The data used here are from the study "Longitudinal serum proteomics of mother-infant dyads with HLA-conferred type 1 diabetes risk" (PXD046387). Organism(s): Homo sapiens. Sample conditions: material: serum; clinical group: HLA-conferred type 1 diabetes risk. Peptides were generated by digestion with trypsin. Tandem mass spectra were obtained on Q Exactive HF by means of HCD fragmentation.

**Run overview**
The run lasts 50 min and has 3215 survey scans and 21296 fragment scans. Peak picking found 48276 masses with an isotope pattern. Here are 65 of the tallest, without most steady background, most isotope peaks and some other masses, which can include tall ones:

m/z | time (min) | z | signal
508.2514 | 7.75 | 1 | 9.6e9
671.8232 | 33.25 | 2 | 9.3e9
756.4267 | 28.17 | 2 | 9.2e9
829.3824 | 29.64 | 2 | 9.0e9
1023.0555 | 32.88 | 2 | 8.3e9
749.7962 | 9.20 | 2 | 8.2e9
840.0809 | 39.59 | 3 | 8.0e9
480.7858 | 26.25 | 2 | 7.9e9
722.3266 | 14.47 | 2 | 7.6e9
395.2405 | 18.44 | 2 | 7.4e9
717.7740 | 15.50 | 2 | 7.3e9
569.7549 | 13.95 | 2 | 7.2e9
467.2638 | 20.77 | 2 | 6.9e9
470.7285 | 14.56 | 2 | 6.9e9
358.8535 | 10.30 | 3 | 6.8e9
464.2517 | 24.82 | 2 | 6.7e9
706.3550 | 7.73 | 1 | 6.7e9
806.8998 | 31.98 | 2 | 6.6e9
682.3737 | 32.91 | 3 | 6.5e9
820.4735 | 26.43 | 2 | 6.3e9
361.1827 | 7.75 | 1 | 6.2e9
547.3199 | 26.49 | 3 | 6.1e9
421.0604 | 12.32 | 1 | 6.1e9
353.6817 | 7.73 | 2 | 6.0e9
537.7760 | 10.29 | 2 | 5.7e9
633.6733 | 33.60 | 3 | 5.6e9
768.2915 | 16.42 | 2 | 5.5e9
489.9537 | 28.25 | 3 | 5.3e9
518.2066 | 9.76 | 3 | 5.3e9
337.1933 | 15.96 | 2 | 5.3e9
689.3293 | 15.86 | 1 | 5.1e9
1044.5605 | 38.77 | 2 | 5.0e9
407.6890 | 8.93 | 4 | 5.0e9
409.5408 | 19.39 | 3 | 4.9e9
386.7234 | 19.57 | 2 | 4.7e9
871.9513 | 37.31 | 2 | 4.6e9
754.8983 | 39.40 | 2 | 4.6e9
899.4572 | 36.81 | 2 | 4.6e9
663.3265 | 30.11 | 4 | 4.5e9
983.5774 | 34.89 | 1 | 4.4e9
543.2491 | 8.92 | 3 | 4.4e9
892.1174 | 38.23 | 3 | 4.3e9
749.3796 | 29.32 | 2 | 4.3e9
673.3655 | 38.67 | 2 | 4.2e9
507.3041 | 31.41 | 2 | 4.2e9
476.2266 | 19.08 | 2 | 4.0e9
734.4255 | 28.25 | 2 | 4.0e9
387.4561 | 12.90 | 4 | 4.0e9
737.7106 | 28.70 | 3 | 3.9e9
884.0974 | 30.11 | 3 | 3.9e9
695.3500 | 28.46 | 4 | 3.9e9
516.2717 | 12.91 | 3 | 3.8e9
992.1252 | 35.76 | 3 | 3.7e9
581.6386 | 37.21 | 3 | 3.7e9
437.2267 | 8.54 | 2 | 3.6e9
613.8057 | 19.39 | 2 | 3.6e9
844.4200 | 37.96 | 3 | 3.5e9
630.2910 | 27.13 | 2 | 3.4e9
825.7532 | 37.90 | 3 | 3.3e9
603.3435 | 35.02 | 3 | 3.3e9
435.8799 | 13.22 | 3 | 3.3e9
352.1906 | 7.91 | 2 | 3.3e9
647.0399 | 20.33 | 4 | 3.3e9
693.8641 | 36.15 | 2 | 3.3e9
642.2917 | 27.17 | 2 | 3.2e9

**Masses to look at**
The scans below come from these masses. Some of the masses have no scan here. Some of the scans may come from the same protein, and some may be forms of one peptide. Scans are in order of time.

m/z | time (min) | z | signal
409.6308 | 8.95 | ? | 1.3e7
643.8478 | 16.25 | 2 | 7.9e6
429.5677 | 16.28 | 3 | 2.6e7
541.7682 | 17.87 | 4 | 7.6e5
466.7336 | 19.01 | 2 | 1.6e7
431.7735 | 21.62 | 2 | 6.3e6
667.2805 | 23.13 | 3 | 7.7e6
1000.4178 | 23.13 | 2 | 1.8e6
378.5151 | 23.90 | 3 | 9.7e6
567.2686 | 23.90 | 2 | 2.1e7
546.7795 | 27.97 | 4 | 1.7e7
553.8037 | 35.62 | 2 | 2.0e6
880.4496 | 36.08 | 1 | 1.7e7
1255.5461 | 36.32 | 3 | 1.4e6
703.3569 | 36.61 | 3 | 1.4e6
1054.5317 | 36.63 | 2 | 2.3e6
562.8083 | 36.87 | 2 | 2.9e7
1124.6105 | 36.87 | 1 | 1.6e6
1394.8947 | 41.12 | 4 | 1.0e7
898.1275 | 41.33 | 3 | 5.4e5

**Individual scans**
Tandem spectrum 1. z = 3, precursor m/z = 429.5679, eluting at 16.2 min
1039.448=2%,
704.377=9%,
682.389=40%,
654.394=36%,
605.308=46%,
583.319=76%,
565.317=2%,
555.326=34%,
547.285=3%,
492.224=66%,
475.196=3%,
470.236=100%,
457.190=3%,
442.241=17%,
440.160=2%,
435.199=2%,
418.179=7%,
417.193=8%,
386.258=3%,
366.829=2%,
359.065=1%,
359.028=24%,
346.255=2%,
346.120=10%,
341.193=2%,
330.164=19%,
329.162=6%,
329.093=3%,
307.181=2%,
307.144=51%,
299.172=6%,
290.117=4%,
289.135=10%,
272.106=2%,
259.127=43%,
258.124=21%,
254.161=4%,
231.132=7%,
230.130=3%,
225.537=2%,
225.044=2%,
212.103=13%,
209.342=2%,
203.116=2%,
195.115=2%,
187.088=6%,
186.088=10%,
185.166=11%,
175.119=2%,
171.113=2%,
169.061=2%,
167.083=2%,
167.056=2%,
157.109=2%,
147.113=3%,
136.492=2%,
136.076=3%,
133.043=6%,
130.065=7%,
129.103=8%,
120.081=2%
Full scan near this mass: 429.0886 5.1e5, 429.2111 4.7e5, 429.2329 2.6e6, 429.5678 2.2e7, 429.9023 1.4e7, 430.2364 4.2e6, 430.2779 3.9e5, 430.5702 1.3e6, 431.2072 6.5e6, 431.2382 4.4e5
Call: RPSEIVIGQC[Carbamidomethyl]K
Estimated confidence: almost certain
Could also be: n/a
What each peak is:
470.236,b(4)
583.319,b(5)
492.224,y(4)
307.144,y(2)
605.308,y(5)
682.389,b(6)
654.394,a(6)
555.326,a(5)
330.164,int(SEI)
442.241,a(4)
346.120,int(GQC[Carbamidomethyl])
186.088,int(GQ)
289.135,y(2)-H2O
704.377,y(6)
129.103,y(1)-H2O
417.193,y(3)-H2O
418.179,y(3)-NH3
299.172,int(IGQ)
133.043,immonium C(cam)
290.117,y(2)-NH3
254.161,b(2)
147.113,y(1)
475.196,y(4)-NH3
171.113,int(IG)
435.199,y(3)
341.193,b(3)

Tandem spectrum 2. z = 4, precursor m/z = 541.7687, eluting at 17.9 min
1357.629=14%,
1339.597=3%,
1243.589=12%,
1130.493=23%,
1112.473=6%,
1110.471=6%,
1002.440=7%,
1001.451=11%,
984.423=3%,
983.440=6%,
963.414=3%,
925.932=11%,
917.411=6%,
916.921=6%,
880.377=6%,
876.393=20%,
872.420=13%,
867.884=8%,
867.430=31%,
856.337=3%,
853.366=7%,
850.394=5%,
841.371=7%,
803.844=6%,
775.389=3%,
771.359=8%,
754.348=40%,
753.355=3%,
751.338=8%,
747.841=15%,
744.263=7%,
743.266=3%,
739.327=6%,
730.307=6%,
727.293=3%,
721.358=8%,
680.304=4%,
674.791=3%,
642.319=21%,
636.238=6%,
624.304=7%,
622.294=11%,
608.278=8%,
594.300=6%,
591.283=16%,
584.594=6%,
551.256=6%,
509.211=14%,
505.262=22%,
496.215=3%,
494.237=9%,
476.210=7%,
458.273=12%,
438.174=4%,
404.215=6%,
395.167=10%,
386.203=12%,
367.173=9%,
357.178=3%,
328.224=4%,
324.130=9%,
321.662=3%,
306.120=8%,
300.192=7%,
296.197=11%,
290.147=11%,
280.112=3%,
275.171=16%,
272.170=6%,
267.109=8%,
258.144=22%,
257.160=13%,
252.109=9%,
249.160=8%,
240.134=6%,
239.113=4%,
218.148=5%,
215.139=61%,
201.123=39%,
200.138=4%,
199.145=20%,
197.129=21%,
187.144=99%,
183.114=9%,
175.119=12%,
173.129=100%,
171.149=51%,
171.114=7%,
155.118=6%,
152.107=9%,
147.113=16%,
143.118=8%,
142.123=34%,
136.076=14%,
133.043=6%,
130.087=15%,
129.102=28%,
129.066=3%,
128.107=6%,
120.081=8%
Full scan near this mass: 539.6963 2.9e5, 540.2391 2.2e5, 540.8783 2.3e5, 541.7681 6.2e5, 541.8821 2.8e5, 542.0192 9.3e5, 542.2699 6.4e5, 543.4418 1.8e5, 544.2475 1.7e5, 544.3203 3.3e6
Call: ITVVAGEHNIEETEHTEQK
Estimated confidence: almost certain
Could also be: n/a
What each peak is:
173.129,int(TV-CO)
187.144,a(2)
215.139,b(2)
171.149,int(VV-CO)
754.348,y(6)-NH3
201.123,int(TV)
129.102,y(1)-H2O
1130.493,y(9)
258.144,y(2)-NH3
505.262,y(4)
197.129,b(2)-H2O
642.319,y(5)
876.393,y(15)^2
199.145,int(VV)
147.113,y(1)
275.171,y(2)
747.841,y(12)^2
130.087,y(1)-NH3
1357.629,y(11)
872.420,y(7)
257.160,y(2)-H2O
386.203,y(3)-H2O
1243.589,y(10)
622.294,y(10)^2
925.932,y(16)^2
1001.451,y(8)
296.197,b(3)-H2O
395.167,int(AGEH)
183.114,int(TV-H2O)
494.237,int(EHNI)
252.109,int(HN)
324.130,int(GEH)
867.884,y(15)-NH3^2
143.118,int(VA-CO)
267.109,int(EH)
771.359,y(6)
306.120,int(GEH-H2O)
300.192,int(TVV)
624.304,y(5)-H2O
171.114,int(VA)
739.327,y(12)-NH3^2
1112.473,y(9)-H2O
983.440,y(8)-H2O
916.921,y(16)-H2O^2
584.594,y(15)^3
803.844,y(13)-NH3^2
917.411,y(16)-NH3^2
404.215,y(3)
438.174,int(GEHN)
239.113,int(HT)
753.355,y(6)-H2O
129.066,int(AG)
496.215,int(HTEQ)
321.662,y(5)^2
984.423,y(8)-NH3
1339.597,y(11)-H2O
357.178,int(NIE)

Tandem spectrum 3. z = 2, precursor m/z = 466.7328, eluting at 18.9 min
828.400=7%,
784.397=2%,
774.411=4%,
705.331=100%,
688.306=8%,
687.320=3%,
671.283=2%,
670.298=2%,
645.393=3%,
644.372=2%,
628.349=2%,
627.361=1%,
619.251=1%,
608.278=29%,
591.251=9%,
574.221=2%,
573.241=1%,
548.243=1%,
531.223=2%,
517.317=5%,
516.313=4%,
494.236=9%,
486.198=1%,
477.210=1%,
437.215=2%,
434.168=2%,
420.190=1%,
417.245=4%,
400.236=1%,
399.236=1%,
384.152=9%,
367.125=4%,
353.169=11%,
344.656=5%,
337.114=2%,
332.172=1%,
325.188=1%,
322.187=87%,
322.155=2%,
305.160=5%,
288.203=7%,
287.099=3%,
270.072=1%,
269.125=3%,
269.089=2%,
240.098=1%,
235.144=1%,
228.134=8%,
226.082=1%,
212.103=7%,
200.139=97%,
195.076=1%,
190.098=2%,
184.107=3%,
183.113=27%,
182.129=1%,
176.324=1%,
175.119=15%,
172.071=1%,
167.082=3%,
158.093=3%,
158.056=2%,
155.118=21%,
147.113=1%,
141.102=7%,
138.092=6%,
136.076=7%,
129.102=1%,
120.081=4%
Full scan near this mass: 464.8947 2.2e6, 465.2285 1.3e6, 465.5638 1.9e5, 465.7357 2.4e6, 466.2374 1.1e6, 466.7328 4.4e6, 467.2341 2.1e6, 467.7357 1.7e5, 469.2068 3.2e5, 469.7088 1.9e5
Call: NLPNGDFR
Estimated confidence: almost certain
Could also be: n/a
What each peak is:
705.331,y(6)
200.139,a(2)
322.187,y(2)
608.278,y(5)
175.119,y(1)
353.169,y(6)^2
591.251,y(5)-NH3
494.236,y(4)
384.152,int(PNGD)
688.306,y(6)-NH3
228.134,b(2)
212.103,int(PN)
344.656,y(6)-NH3^2
305.160,y(2)-NH3
120.081,immonium F
287.099,int(NGD)
158.093,y(1)-NH3
269.125,int(PNG)
687.320,y(6)-H2O
184.107,int(PN-CO)
531.223,int(PNGDF)
437.215,y(3)
434.168,int(NGDF)
172.071,int(NG)
420.190,y(3)-NH3
325.188,b(3)
477.210,y(4)-NH3

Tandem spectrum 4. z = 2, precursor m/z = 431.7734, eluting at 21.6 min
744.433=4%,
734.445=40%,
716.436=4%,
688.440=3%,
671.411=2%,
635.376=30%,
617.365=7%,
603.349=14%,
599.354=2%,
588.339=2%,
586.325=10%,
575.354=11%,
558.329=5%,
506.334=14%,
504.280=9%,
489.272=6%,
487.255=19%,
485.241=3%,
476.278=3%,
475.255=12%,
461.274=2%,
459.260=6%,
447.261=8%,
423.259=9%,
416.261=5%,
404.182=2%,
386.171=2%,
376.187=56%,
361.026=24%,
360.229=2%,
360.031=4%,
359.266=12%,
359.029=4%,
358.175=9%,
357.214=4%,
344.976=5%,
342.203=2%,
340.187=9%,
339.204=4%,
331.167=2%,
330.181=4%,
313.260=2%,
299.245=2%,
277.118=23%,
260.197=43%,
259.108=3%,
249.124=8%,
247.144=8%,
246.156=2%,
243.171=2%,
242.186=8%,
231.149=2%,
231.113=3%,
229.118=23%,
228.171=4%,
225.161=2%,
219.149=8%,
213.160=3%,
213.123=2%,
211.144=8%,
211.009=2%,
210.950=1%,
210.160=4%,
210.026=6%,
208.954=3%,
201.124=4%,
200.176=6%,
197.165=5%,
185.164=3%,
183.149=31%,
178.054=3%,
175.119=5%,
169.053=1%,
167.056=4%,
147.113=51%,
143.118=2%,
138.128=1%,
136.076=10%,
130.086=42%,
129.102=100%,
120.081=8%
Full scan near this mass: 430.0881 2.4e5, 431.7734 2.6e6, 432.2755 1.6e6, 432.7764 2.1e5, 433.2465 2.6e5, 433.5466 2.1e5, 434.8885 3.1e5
Call: KVEFVLK
Estimated confidence: almost certain
Could also be: n/a
What each peak is:
129.102,y(1)-H2O
376.187,int(VEF)
147.113,y(1)
260.197,y(2)
130.086,y(1)-NH3
734.445,y(6)
635.376,y(5)
277.118,int(EF)
229.118,int(VE)
487.255,b(4)-NH3
603.349,b(5)
506.334,y(4)
475.255,int(VEFV)
359.266,y(3)
575.354,a(5)
586.325,b(5)-NH3
504.280,b(4)
340.187,b(3)-NH3
423.259,precursor-NH3^2
358.175,int(VEF-H2O)
120.081,immonium F
242.186,y(2)-H2O
249.124,int(EF-CO)
211.144,b(2)-NH3
247.144,int(FV)
219.149,int(FV-CO)
617.365,y(5)-H2O
200.176,a(2)
489.272,int(EFVL)
210.160,b(2)-H2O
716.436,b(6)
228.171,b(2)
357.214,b(3)
201.124,int(VE-CO)
339.204,b(3)-H2O
185.164,int(VL-CO)
688.440,a(6)
259.108,int(EF-H2O)
213.160,int(VL)
243.171,y(2)-NH3
360.229,int(FVL)

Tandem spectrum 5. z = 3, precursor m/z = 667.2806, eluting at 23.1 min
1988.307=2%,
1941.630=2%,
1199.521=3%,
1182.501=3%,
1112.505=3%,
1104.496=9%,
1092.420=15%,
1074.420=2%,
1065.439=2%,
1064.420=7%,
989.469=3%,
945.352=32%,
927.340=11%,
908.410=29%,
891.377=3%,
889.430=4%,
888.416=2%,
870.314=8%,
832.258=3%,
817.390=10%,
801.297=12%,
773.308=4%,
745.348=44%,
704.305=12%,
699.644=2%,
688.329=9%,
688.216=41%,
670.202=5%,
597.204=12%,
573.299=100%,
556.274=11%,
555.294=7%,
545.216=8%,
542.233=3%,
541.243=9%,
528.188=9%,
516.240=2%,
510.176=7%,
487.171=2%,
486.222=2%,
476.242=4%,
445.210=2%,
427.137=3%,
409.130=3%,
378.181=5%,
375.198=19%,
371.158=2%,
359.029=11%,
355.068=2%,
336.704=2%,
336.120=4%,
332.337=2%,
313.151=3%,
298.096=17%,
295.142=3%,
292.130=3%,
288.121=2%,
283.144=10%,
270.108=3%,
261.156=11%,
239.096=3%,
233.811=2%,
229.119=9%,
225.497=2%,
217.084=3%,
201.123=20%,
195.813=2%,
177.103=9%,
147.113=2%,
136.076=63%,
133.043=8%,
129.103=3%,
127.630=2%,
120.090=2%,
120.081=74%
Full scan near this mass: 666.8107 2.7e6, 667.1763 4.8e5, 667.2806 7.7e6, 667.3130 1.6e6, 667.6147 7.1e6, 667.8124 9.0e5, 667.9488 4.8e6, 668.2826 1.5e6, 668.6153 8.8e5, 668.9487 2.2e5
Call: HC[Carbamidomethyl]ETC[Carbamidomethyl]ISGFYGDPTNGGK
Estimated confidence: almost certain
Could also be: n/a
What each peak is:
573.299,y(6)
120.081,immonium F
136.076,immonium Y
745.348,y(8)
688.216,b(5)
945.352,b(8)
908.410,y(9)
201.123,int(IS)
375.198,y(4)
298.096,b(2)
1092.420,b(9)
801.297,b(6)
556.274,y(6)-NH3
927.340,b(8)-H2O
261.156,y(3)
528.188,b(4)
688.329,y(7)
133.043,immonium C(cam)
870.314,b(7)-H2O
555.294,y(6)-H2O
510.176,b(4)-H2O
670.202,b(5)-H2O
476.242,y(5)
336.120,int(YGD)
773.308,a(6)
313.151,int(PTN)
270.108,int(GDP)
409.130,b(3)-H2O
129.103,y(1)-H2O
427.137,b(3)
891.377,y(9)-NH3
1199.521,y(12)
1112.505,y(11)
295.142,int(PTN-H2O)
1182.501,y(12)-NH3
292.130,int(SGF)
1074.420,b(9)-H2O
371.158,int(GDPT)
147.113,y(1)

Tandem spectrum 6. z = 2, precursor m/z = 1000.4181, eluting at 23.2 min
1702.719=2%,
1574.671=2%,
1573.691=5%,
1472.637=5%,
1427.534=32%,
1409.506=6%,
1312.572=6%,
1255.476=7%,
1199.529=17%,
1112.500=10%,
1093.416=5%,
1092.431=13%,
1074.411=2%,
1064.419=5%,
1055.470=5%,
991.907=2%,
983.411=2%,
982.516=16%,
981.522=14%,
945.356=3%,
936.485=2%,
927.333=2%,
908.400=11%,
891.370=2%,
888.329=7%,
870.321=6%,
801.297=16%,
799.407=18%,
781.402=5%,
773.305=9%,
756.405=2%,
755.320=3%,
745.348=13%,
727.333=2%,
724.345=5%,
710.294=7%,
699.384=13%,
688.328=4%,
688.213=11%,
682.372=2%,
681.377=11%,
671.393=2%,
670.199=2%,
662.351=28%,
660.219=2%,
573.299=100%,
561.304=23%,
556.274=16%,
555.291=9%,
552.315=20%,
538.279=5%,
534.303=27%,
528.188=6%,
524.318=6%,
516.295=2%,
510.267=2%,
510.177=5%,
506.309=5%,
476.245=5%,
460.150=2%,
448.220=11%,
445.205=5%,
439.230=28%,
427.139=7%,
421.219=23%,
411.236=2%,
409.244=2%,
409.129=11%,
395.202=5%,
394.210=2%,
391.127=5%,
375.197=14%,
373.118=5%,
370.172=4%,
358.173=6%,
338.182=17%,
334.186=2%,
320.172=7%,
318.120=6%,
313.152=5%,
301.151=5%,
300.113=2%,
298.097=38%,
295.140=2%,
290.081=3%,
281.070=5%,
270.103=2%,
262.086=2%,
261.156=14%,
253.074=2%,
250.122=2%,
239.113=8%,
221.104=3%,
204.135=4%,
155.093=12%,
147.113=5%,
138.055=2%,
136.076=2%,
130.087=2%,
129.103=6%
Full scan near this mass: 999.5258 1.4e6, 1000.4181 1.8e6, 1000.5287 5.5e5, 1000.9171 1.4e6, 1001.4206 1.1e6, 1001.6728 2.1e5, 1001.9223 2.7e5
The same neutral mass as scan 5, at another charge and at about the same time. Shared peaks include scan 5's y(4), y(5), y(6), y(7), y(8), y(9), y(11) and y(12).
Call: HC[Carbamidomethyl]ETC[Carbamidomethyl]ISGFYGDPTNGGK
Estimated confidence: almost certain
Could also be: n/a
What each peak is:
573.299,y(6)
298.097,b(2)
1427.534,b(12)
1199.529,y(12)
556.274,y(6)-NH3
801.297,b(6)
261.156,y(3)
375.197,y(4)
1092.431,b(9)
745.348,y(8)
409.129,b(3)-H2O
908.400,y(9)
688.213,b(5)
1112.500,y(11)
773.305,a(6)
555.291,y(6)-H2O
427.139,b(3)
888.329,b(7)
1255.476,b(10)
129.103,y(1)-H2O
1409.506,b(12)-H2O
358.173,y(4)-NH3
528.188,b(4)
870.321,b(7)-H2O
1055.470,y(10)
313.152,int(PTN)
373.118,int(C[Carbamidomethyl]ET-H2O)
476.245,y(5)
510.177,b(4)-H2O
1573.691,y(15)
147.113,y(1)
391.127,int(C[Carbamidomethyl]ET)
1472.637,y(14)
204.135,y(2)
370.172,int(PTNG)
688.328,y(7)
945.356,b(8)
290.081,int(C[Carbamidomethyl]E)
1702.719,y(16)
670.199,b(5)-H2O
727.333,y(8)-H2O
991.907,precursor-NH3^2
270.103,a(2)
130.087,y(1)-NH3
660.219,a(5)
262.086,int(TC[Carbamidomethyl])
136.076,immonium Y
927.333,b(8)-H2O
295.140,int(PTN-H2O)
1074.411,b(9)-H2O

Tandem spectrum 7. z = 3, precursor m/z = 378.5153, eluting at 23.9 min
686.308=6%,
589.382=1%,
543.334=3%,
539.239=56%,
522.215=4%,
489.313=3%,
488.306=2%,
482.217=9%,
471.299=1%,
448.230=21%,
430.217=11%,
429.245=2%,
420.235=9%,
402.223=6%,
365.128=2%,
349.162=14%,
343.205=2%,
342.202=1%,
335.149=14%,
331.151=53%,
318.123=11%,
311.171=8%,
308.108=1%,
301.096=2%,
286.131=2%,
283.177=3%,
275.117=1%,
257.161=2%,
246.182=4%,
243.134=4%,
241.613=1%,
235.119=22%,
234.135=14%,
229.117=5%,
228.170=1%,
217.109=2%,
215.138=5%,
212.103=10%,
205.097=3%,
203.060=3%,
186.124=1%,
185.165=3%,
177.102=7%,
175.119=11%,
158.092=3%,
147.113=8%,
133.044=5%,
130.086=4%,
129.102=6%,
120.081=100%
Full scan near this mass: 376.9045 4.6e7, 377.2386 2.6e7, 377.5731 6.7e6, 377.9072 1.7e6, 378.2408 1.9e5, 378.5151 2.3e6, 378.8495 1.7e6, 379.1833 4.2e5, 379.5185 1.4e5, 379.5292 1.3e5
Call: HPNVFGFC[Carbamidomethyl]R
Estimated confidence: almost certain
Could also be: n/a
What each peak is:
120.081,immonium F
539.239,y(4)
331.151,b(3)-H2O
235.119,b(2)
448.230,b(4)
349.162,b(3)
335.149,y(2)
430.217,b(4)-H2O
175.119,y(1)
318.123,y(2)-NH3
212.103,int(PN)
420.235,a(4)
482.217,y(3)
311.171,int(PNV)
177.102,int(FG-CO)
686.308,y(5)
133.044,immonium C(cam)
522.215,y(4)-NH3
158.092,y(1)-NH3
205.097,int(FG)
217.109,b(2)-H2O
365.128,int(GFC[Carbamidomethyl])
241.613,y(3)^2
308.108,int(FC[Carbamidomethyl])

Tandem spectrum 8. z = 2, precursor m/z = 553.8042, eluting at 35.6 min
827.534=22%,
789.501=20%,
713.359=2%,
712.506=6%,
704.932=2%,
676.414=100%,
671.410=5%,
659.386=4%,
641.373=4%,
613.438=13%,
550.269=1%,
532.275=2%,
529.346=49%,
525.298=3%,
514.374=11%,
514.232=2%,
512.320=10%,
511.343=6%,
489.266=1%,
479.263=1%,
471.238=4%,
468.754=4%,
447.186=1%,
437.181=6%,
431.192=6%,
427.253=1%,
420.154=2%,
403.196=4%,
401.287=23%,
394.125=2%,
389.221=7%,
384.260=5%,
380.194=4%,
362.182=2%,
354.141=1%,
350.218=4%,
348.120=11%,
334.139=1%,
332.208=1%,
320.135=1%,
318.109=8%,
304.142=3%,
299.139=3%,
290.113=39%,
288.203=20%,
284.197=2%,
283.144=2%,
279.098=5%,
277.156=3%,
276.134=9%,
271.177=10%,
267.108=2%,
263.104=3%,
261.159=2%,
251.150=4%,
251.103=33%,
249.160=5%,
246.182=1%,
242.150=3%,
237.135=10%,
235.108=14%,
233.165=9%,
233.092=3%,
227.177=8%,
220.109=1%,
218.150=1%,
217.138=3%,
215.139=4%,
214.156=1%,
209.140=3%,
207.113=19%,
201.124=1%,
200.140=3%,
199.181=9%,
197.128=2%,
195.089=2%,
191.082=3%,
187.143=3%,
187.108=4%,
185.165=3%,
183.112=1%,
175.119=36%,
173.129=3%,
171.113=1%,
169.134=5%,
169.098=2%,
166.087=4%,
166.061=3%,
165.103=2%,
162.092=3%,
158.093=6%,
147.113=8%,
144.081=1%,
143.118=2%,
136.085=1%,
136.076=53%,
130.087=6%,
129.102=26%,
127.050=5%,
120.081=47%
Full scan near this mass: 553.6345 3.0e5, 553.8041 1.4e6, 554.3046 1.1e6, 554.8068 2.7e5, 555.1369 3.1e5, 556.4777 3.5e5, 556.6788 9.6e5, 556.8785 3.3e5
Call: D[Dehydrated]GYLFQLLR
Estimated confidence: highly likely
Could also be: n/a
What each peak is:
676.414,y(5)
136.076,immonium Y
529.346,y(4)
120.081,immonium F
290.113,a(3)
175.119,y(1)
401.287,y(3)
789.501,y(6)
288.203,y(2)
512.320,y(4)-NH3
271.177,y(2)-NH3
199.181,int(LL-CO)
233.165,int(LF-CO)
276.134,int(FQ)
227.177,int(LL)
318.109,b(3)
389.221,int(LFQ)
431.192,b(4)
158.093,y(1)-NH3
384.260,y(3)-NH3
249.160,int(YL-CO)
127.050,a(2)
659.386,y(5)-NH3
403.196,a(4)
242.150,int(QL)
277.156,int(YL)
261.159,int(LF)
214.156,int(QL-CO)

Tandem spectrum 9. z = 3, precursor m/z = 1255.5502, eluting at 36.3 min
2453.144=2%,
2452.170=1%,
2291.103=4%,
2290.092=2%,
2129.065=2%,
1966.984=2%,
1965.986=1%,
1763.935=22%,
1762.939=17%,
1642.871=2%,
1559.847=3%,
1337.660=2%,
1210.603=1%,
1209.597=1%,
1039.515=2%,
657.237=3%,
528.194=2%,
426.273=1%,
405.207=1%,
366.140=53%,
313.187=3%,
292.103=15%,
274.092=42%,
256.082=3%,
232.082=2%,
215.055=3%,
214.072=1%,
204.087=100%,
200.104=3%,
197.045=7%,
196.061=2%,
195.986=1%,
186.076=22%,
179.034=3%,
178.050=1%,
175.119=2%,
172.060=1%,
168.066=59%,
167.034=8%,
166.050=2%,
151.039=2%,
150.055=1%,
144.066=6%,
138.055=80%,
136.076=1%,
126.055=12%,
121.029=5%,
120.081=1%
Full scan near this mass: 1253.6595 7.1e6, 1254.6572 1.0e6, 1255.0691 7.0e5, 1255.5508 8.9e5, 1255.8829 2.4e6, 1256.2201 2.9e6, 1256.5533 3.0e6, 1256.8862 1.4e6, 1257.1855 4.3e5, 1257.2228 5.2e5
Call: AQLLQGLGFN[Glycan:HexNAc4Hex5NeuAc2]LTER
Estimated confidence: highly likely
Could also be: n/a
What each peak is:
204.087,HexNAc
138.055,HexNAc fragment
168.066,HexNAc-2H2O
366.140,HexHexNAc
274.092,NeuAc-H2O
186.076,HexNAc-H2O
1763.935,Y1 13C
1762.939,Y1
292.103,NeuAc
144.066,HexNAc fragment
2291.103,Y4 13C
1559.847,Y0
657.237,HexHexNAcNeuAc
313.187,b(3)
200.104,b(2)
528.194,Hex2HexNAc
2290.092,Y4
175.119,y(1)
2452.170,Y5
120.081,immonium F
426.273,b(4)
405.207,y(3)

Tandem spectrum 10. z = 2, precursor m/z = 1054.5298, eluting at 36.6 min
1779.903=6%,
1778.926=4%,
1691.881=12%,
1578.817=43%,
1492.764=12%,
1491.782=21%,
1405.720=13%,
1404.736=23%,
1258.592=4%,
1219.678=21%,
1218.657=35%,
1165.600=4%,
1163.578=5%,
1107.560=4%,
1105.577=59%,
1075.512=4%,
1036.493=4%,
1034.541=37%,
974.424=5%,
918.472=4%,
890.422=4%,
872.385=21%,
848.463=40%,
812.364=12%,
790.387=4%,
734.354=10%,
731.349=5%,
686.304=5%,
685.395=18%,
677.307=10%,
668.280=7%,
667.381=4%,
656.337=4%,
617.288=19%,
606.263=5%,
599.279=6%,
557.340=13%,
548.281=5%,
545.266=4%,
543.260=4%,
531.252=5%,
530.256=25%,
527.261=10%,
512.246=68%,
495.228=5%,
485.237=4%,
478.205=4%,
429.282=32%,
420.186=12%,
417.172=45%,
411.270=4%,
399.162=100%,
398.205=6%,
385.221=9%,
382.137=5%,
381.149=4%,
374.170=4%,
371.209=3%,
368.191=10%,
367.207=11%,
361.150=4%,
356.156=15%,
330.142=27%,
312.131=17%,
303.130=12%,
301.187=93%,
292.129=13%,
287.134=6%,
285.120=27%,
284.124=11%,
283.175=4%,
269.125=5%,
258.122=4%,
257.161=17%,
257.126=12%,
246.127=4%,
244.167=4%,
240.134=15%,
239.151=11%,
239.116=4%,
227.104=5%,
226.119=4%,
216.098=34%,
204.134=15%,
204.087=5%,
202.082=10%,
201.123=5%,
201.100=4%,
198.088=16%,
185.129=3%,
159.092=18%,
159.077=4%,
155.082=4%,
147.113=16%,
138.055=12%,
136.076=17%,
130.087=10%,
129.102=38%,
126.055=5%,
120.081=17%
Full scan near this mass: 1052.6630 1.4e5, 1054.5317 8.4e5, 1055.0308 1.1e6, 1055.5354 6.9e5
Call: [Carbamyl]-ASQSISSWLAWYQQKPGK
Estimated confidence: highly likely
Could also be: n/a
What each peak is:
399.162,b(4)-H2O
301.187,y(3)
512.246,b(5)-H2O
1105.577,y(9)
417.172,b(4)
1578.817,y(13)
848.463,y(7)
129.102,y(1)-H2O
1034.541,y(8)
1218.657,y(10)
216.098,int(SQ)
429.282,y(4)
330.142,b(3)
285.120,int(SQS-H2O)
530.256,b(5)
1404.736,y(11)
872.385,b(8)-H2O
1491.782,y(12)
617.288,b(6)
685.395,y(6)
159.092,immonium W
257.161,int(QK)
312.131,b(3)-H2O
136.076,immonium Y
147.113,y(1)
198.088,int(SQ-H2O)
204.134,y(2)
292.129,int(YQ)
557.340,y(5)
420.186,int(YQQ)
1691.881,y(14)
303.130,int(SQS)
257.126,int(QQ)
130.087,y(1)-NH3
202.082,b(2)
385.221,int(QQK)
599.279,b(6)-H2O
686.304,b(7)-H2O
548.281,int(YQQK)
201.123,int(SI)
606.263,int(WYQQ)
411.270,y(4)-H2O
283.175,y(3)-H2O
155.082,int(PG)
478.205,int(WYQ)
258.122,int(AW)
361.150,int(SSW)
1778.926,y(15)
185.129,int(LA)
371.209,int(WLA)

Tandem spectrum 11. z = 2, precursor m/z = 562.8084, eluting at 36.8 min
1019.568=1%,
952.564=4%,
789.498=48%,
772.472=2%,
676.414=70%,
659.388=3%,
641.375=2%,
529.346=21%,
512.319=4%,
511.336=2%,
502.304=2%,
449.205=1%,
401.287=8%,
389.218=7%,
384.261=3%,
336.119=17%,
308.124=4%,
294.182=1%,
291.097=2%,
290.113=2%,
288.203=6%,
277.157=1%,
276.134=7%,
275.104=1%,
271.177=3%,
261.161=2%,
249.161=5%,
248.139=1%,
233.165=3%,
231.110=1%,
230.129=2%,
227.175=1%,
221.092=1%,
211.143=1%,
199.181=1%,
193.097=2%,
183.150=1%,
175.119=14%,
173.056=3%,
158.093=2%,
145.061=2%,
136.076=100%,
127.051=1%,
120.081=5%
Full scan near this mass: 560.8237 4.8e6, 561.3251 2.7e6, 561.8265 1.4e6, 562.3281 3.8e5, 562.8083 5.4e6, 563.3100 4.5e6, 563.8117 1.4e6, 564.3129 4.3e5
Against scan 8, this peptide measures about 18.01 Da heavier. The peaks in common include that scan's y(1), y(2), y(3), y(4), y(5) and y(6). Shifted by that mass: that scan's b(3) to 336.119, b(4) to 449.205.
Call: DGYLFQLLR
Estimated confidence: almost certain
Could also be: n/a
What each peak is:
136.076,immonium Y
676.414,y(5)
789.498,y(6)
529.346,y(4)
336.119,b(3)
175.119,y(1)
401.287,y(3)
389.218,int(LFQ)
276.134,int(FQ)
288.203,y(2)
249.161,int(YL-CO)
120.081,immonium F
308.124,a(3)
952.564,y(7)
512.319,y(4)-NH3
271.177,y(2)-NH3
233.165,int(LF-CO)
173.056,b(2)
384.261,y(3)-NH3
659.388,y(5)-NH3
511.336,y(4)-H2O
772.472,y(6)-NH3
145.061,a(2)
158.093,y(1)-NH3
193.097,int(GY-CO)
261.161,int(LF)
502.304,int(LFQL)
227.175,int(LL)
221.092,int(GY)
449.205,b(4)
277.157,int(YL)
248.139,int(FQ-CO)
199.181,int(LL-CO)

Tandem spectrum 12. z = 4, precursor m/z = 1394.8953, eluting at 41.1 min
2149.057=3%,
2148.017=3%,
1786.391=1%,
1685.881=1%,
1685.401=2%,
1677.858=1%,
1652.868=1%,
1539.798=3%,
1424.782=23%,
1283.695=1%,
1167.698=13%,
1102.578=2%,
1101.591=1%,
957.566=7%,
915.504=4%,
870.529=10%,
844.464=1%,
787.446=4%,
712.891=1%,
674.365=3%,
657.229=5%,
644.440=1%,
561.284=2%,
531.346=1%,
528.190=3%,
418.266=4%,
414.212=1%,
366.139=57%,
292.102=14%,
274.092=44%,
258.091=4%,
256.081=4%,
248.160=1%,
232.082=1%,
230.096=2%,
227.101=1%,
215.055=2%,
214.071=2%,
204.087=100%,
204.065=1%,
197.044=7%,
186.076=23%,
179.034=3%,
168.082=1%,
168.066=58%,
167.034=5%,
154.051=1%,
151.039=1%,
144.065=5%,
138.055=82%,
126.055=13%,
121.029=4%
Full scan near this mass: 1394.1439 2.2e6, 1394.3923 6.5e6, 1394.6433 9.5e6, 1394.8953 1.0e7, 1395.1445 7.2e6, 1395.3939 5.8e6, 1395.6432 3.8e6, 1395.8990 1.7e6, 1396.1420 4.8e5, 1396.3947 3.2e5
Call: unidentified

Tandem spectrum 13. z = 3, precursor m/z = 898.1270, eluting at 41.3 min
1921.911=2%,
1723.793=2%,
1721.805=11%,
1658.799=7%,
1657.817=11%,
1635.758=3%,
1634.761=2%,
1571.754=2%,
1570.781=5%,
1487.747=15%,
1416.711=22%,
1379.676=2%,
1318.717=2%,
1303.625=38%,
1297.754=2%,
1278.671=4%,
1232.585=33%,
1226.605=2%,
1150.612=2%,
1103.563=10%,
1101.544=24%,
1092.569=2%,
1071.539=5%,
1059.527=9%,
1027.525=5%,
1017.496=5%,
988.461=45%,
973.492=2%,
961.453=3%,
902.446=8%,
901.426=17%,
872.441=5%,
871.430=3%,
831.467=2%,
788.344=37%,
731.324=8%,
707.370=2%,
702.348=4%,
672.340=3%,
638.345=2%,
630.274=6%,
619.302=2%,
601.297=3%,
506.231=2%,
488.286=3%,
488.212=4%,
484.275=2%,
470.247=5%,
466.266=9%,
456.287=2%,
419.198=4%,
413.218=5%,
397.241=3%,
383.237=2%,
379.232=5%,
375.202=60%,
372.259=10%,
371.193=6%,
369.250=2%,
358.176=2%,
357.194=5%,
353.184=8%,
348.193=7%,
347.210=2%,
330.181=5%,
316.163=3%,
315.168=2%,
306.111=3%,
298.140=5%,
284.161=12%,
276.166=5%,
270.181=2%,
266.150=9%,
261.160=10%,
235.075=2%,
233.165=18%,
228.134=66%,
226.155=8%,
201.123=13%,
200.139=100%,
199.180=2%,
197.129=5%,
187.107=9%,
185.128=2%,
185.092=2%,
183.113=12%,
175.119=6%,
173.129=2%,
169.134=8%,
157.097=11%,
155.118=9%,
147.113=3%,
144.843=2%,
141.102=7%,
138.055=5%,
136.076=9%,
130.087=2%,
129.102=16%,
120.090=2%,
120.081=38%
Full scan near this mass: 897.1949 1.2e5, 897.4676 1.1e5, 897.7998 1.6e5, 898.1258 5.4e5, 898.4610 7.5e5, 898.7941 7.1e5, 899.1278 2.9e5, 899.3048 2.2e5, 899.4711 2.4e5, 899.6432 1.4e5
Call: NIFISPVSISM[Oxidation]ALAMLSLGTC[Carbamidomethyl]GHTR
Estimated confidence: almost certain
Could also be: n/a
What each peak is:
200.139,a(2)
228.134,b(2)
375.202,b(3)
988.461,y(9)
120.081,immonium F
1303.625,y(12)
788.344,y(7)
1232.585,y(11)
1101.544,y(10)
1416.711,y(13)
233.165,int(IF-CO)
901.426,y(8)
1487.747,y(14)
201.123,int(IS)
183.113,int(IS-H2O)
284.161,int(SPV)
1657.817,y(16)-CH4SO
1721.805,y(16)
157.097,int(SP-CO)
261.160,int(IF)
266.150,int(SPV-H2O)
187.107,int(VS)
1059.527,y(20)^2
731.324,y(6)
169.134,int(PV-CO)
348.193,int(FIS)
630.274,y(5)
175.119,y(1)
371.193,int(SPVS)
1027.525,y(20)-CH4SO^2
197.129,int(PV)
276.166,y(2)
357.194,b(3)-H2O
330.181,int(FIS-H2O)
470.247,y(4)
1570.781,y(15)-CH4SO
419.198,int(ISM[Oxidation]A)
397.241,int(ISPV)
306.111,int(SM[Oxidation]A)
488.286,b(4)
1635.758,y(15) 13C
185.092,int(SP)
235.075,int(SM[Oxidation])
484.275,int(PVSIS)
358.176,b(3)-NH3
1921.911,y(18)
173.129,int(IS-CO)
347.210,a(3)
1634.761,y(15)
185.128,int(AL)

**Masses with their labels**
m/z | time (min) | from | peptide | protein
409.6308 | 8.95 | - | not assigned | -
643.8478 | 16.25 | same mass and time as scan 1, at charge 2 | RPSEIVIGQC[Carbamidomethyl]K | HRG
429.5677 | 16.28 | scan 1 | RPSEIVIGQC[Carbamidomethyl]K | HRG
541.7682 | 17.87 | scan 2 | ITVVAGEHNIEETEHTEQK | F9
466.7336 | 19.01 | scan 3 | NLPNGDFR | C1R
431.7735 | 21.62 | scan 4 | KVEFVLK | ATRN
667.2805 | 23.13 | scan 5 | HC[Carbamidomethyl]ETC[Carbamidomethyl]ISGFYGDPTNGGK | ATRN
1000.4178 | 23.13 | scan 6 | HC[Carbamidomethyl]ETC[Carbamidomethyl]ISGFYGDPTNGGK | ATRN
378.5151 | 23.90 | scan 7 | HPNVFGFC[Carbamidomethyl]R | HRG
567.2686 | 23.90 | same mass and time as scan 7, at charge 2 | HPNVFGFC[Carbamidomethyl]R | HRG
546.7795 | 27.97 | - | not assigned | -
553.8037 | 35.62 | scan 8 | D[Dehydrated]GYLFQLLR | HRG
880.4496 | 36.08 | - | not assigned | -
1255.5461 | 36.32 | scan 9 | AQLLQGLGFN[Glycan:HexNAc4Hex5NeuAc2]LTER | SERPINA6
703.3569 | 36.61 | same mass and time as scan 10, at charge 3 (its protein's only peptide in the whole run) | [Carbamyl]-ASQSISSWLAWYQQKPGK | IGKV1-5 (rests on one peptide)
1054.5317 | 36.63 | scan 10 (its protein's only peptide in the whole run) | [Carbamyl]-ASQSISSWLAWYQQKPGK | IGKV1-5 (rests on one peptide)
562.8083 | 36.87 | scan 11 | DGYLFQLLR | HRG
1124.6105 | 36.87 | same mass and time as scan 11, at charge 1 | DGYLFQLLR | HRG
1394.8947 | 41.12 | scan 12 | not assigned | -
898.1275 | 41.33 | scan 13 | NIFISPVSISM[Oxidation]ALAMLSLGTC[Carbamidomethyl]GHTR | SERPINA6

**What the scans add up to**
- Scans 1, 7, 8 and 11: 3 peptides of Histidine-rich glycoprotein (HRG, P04196). These scans cover residues 44-52, 96-106 and 211-219 of its 525 residues.
- Scans 4, 5 and 6: 2 peptides of Attractin (ATRN, O75882). These scans cover residues 831-837 and 1088-1105 of its 1429 residues.
- Scans 9 and 13: 2 peptides of Corticosteroid-binding globulin (SERPINA6, P08185). These scans cover residues 62-100 of its 405 residues.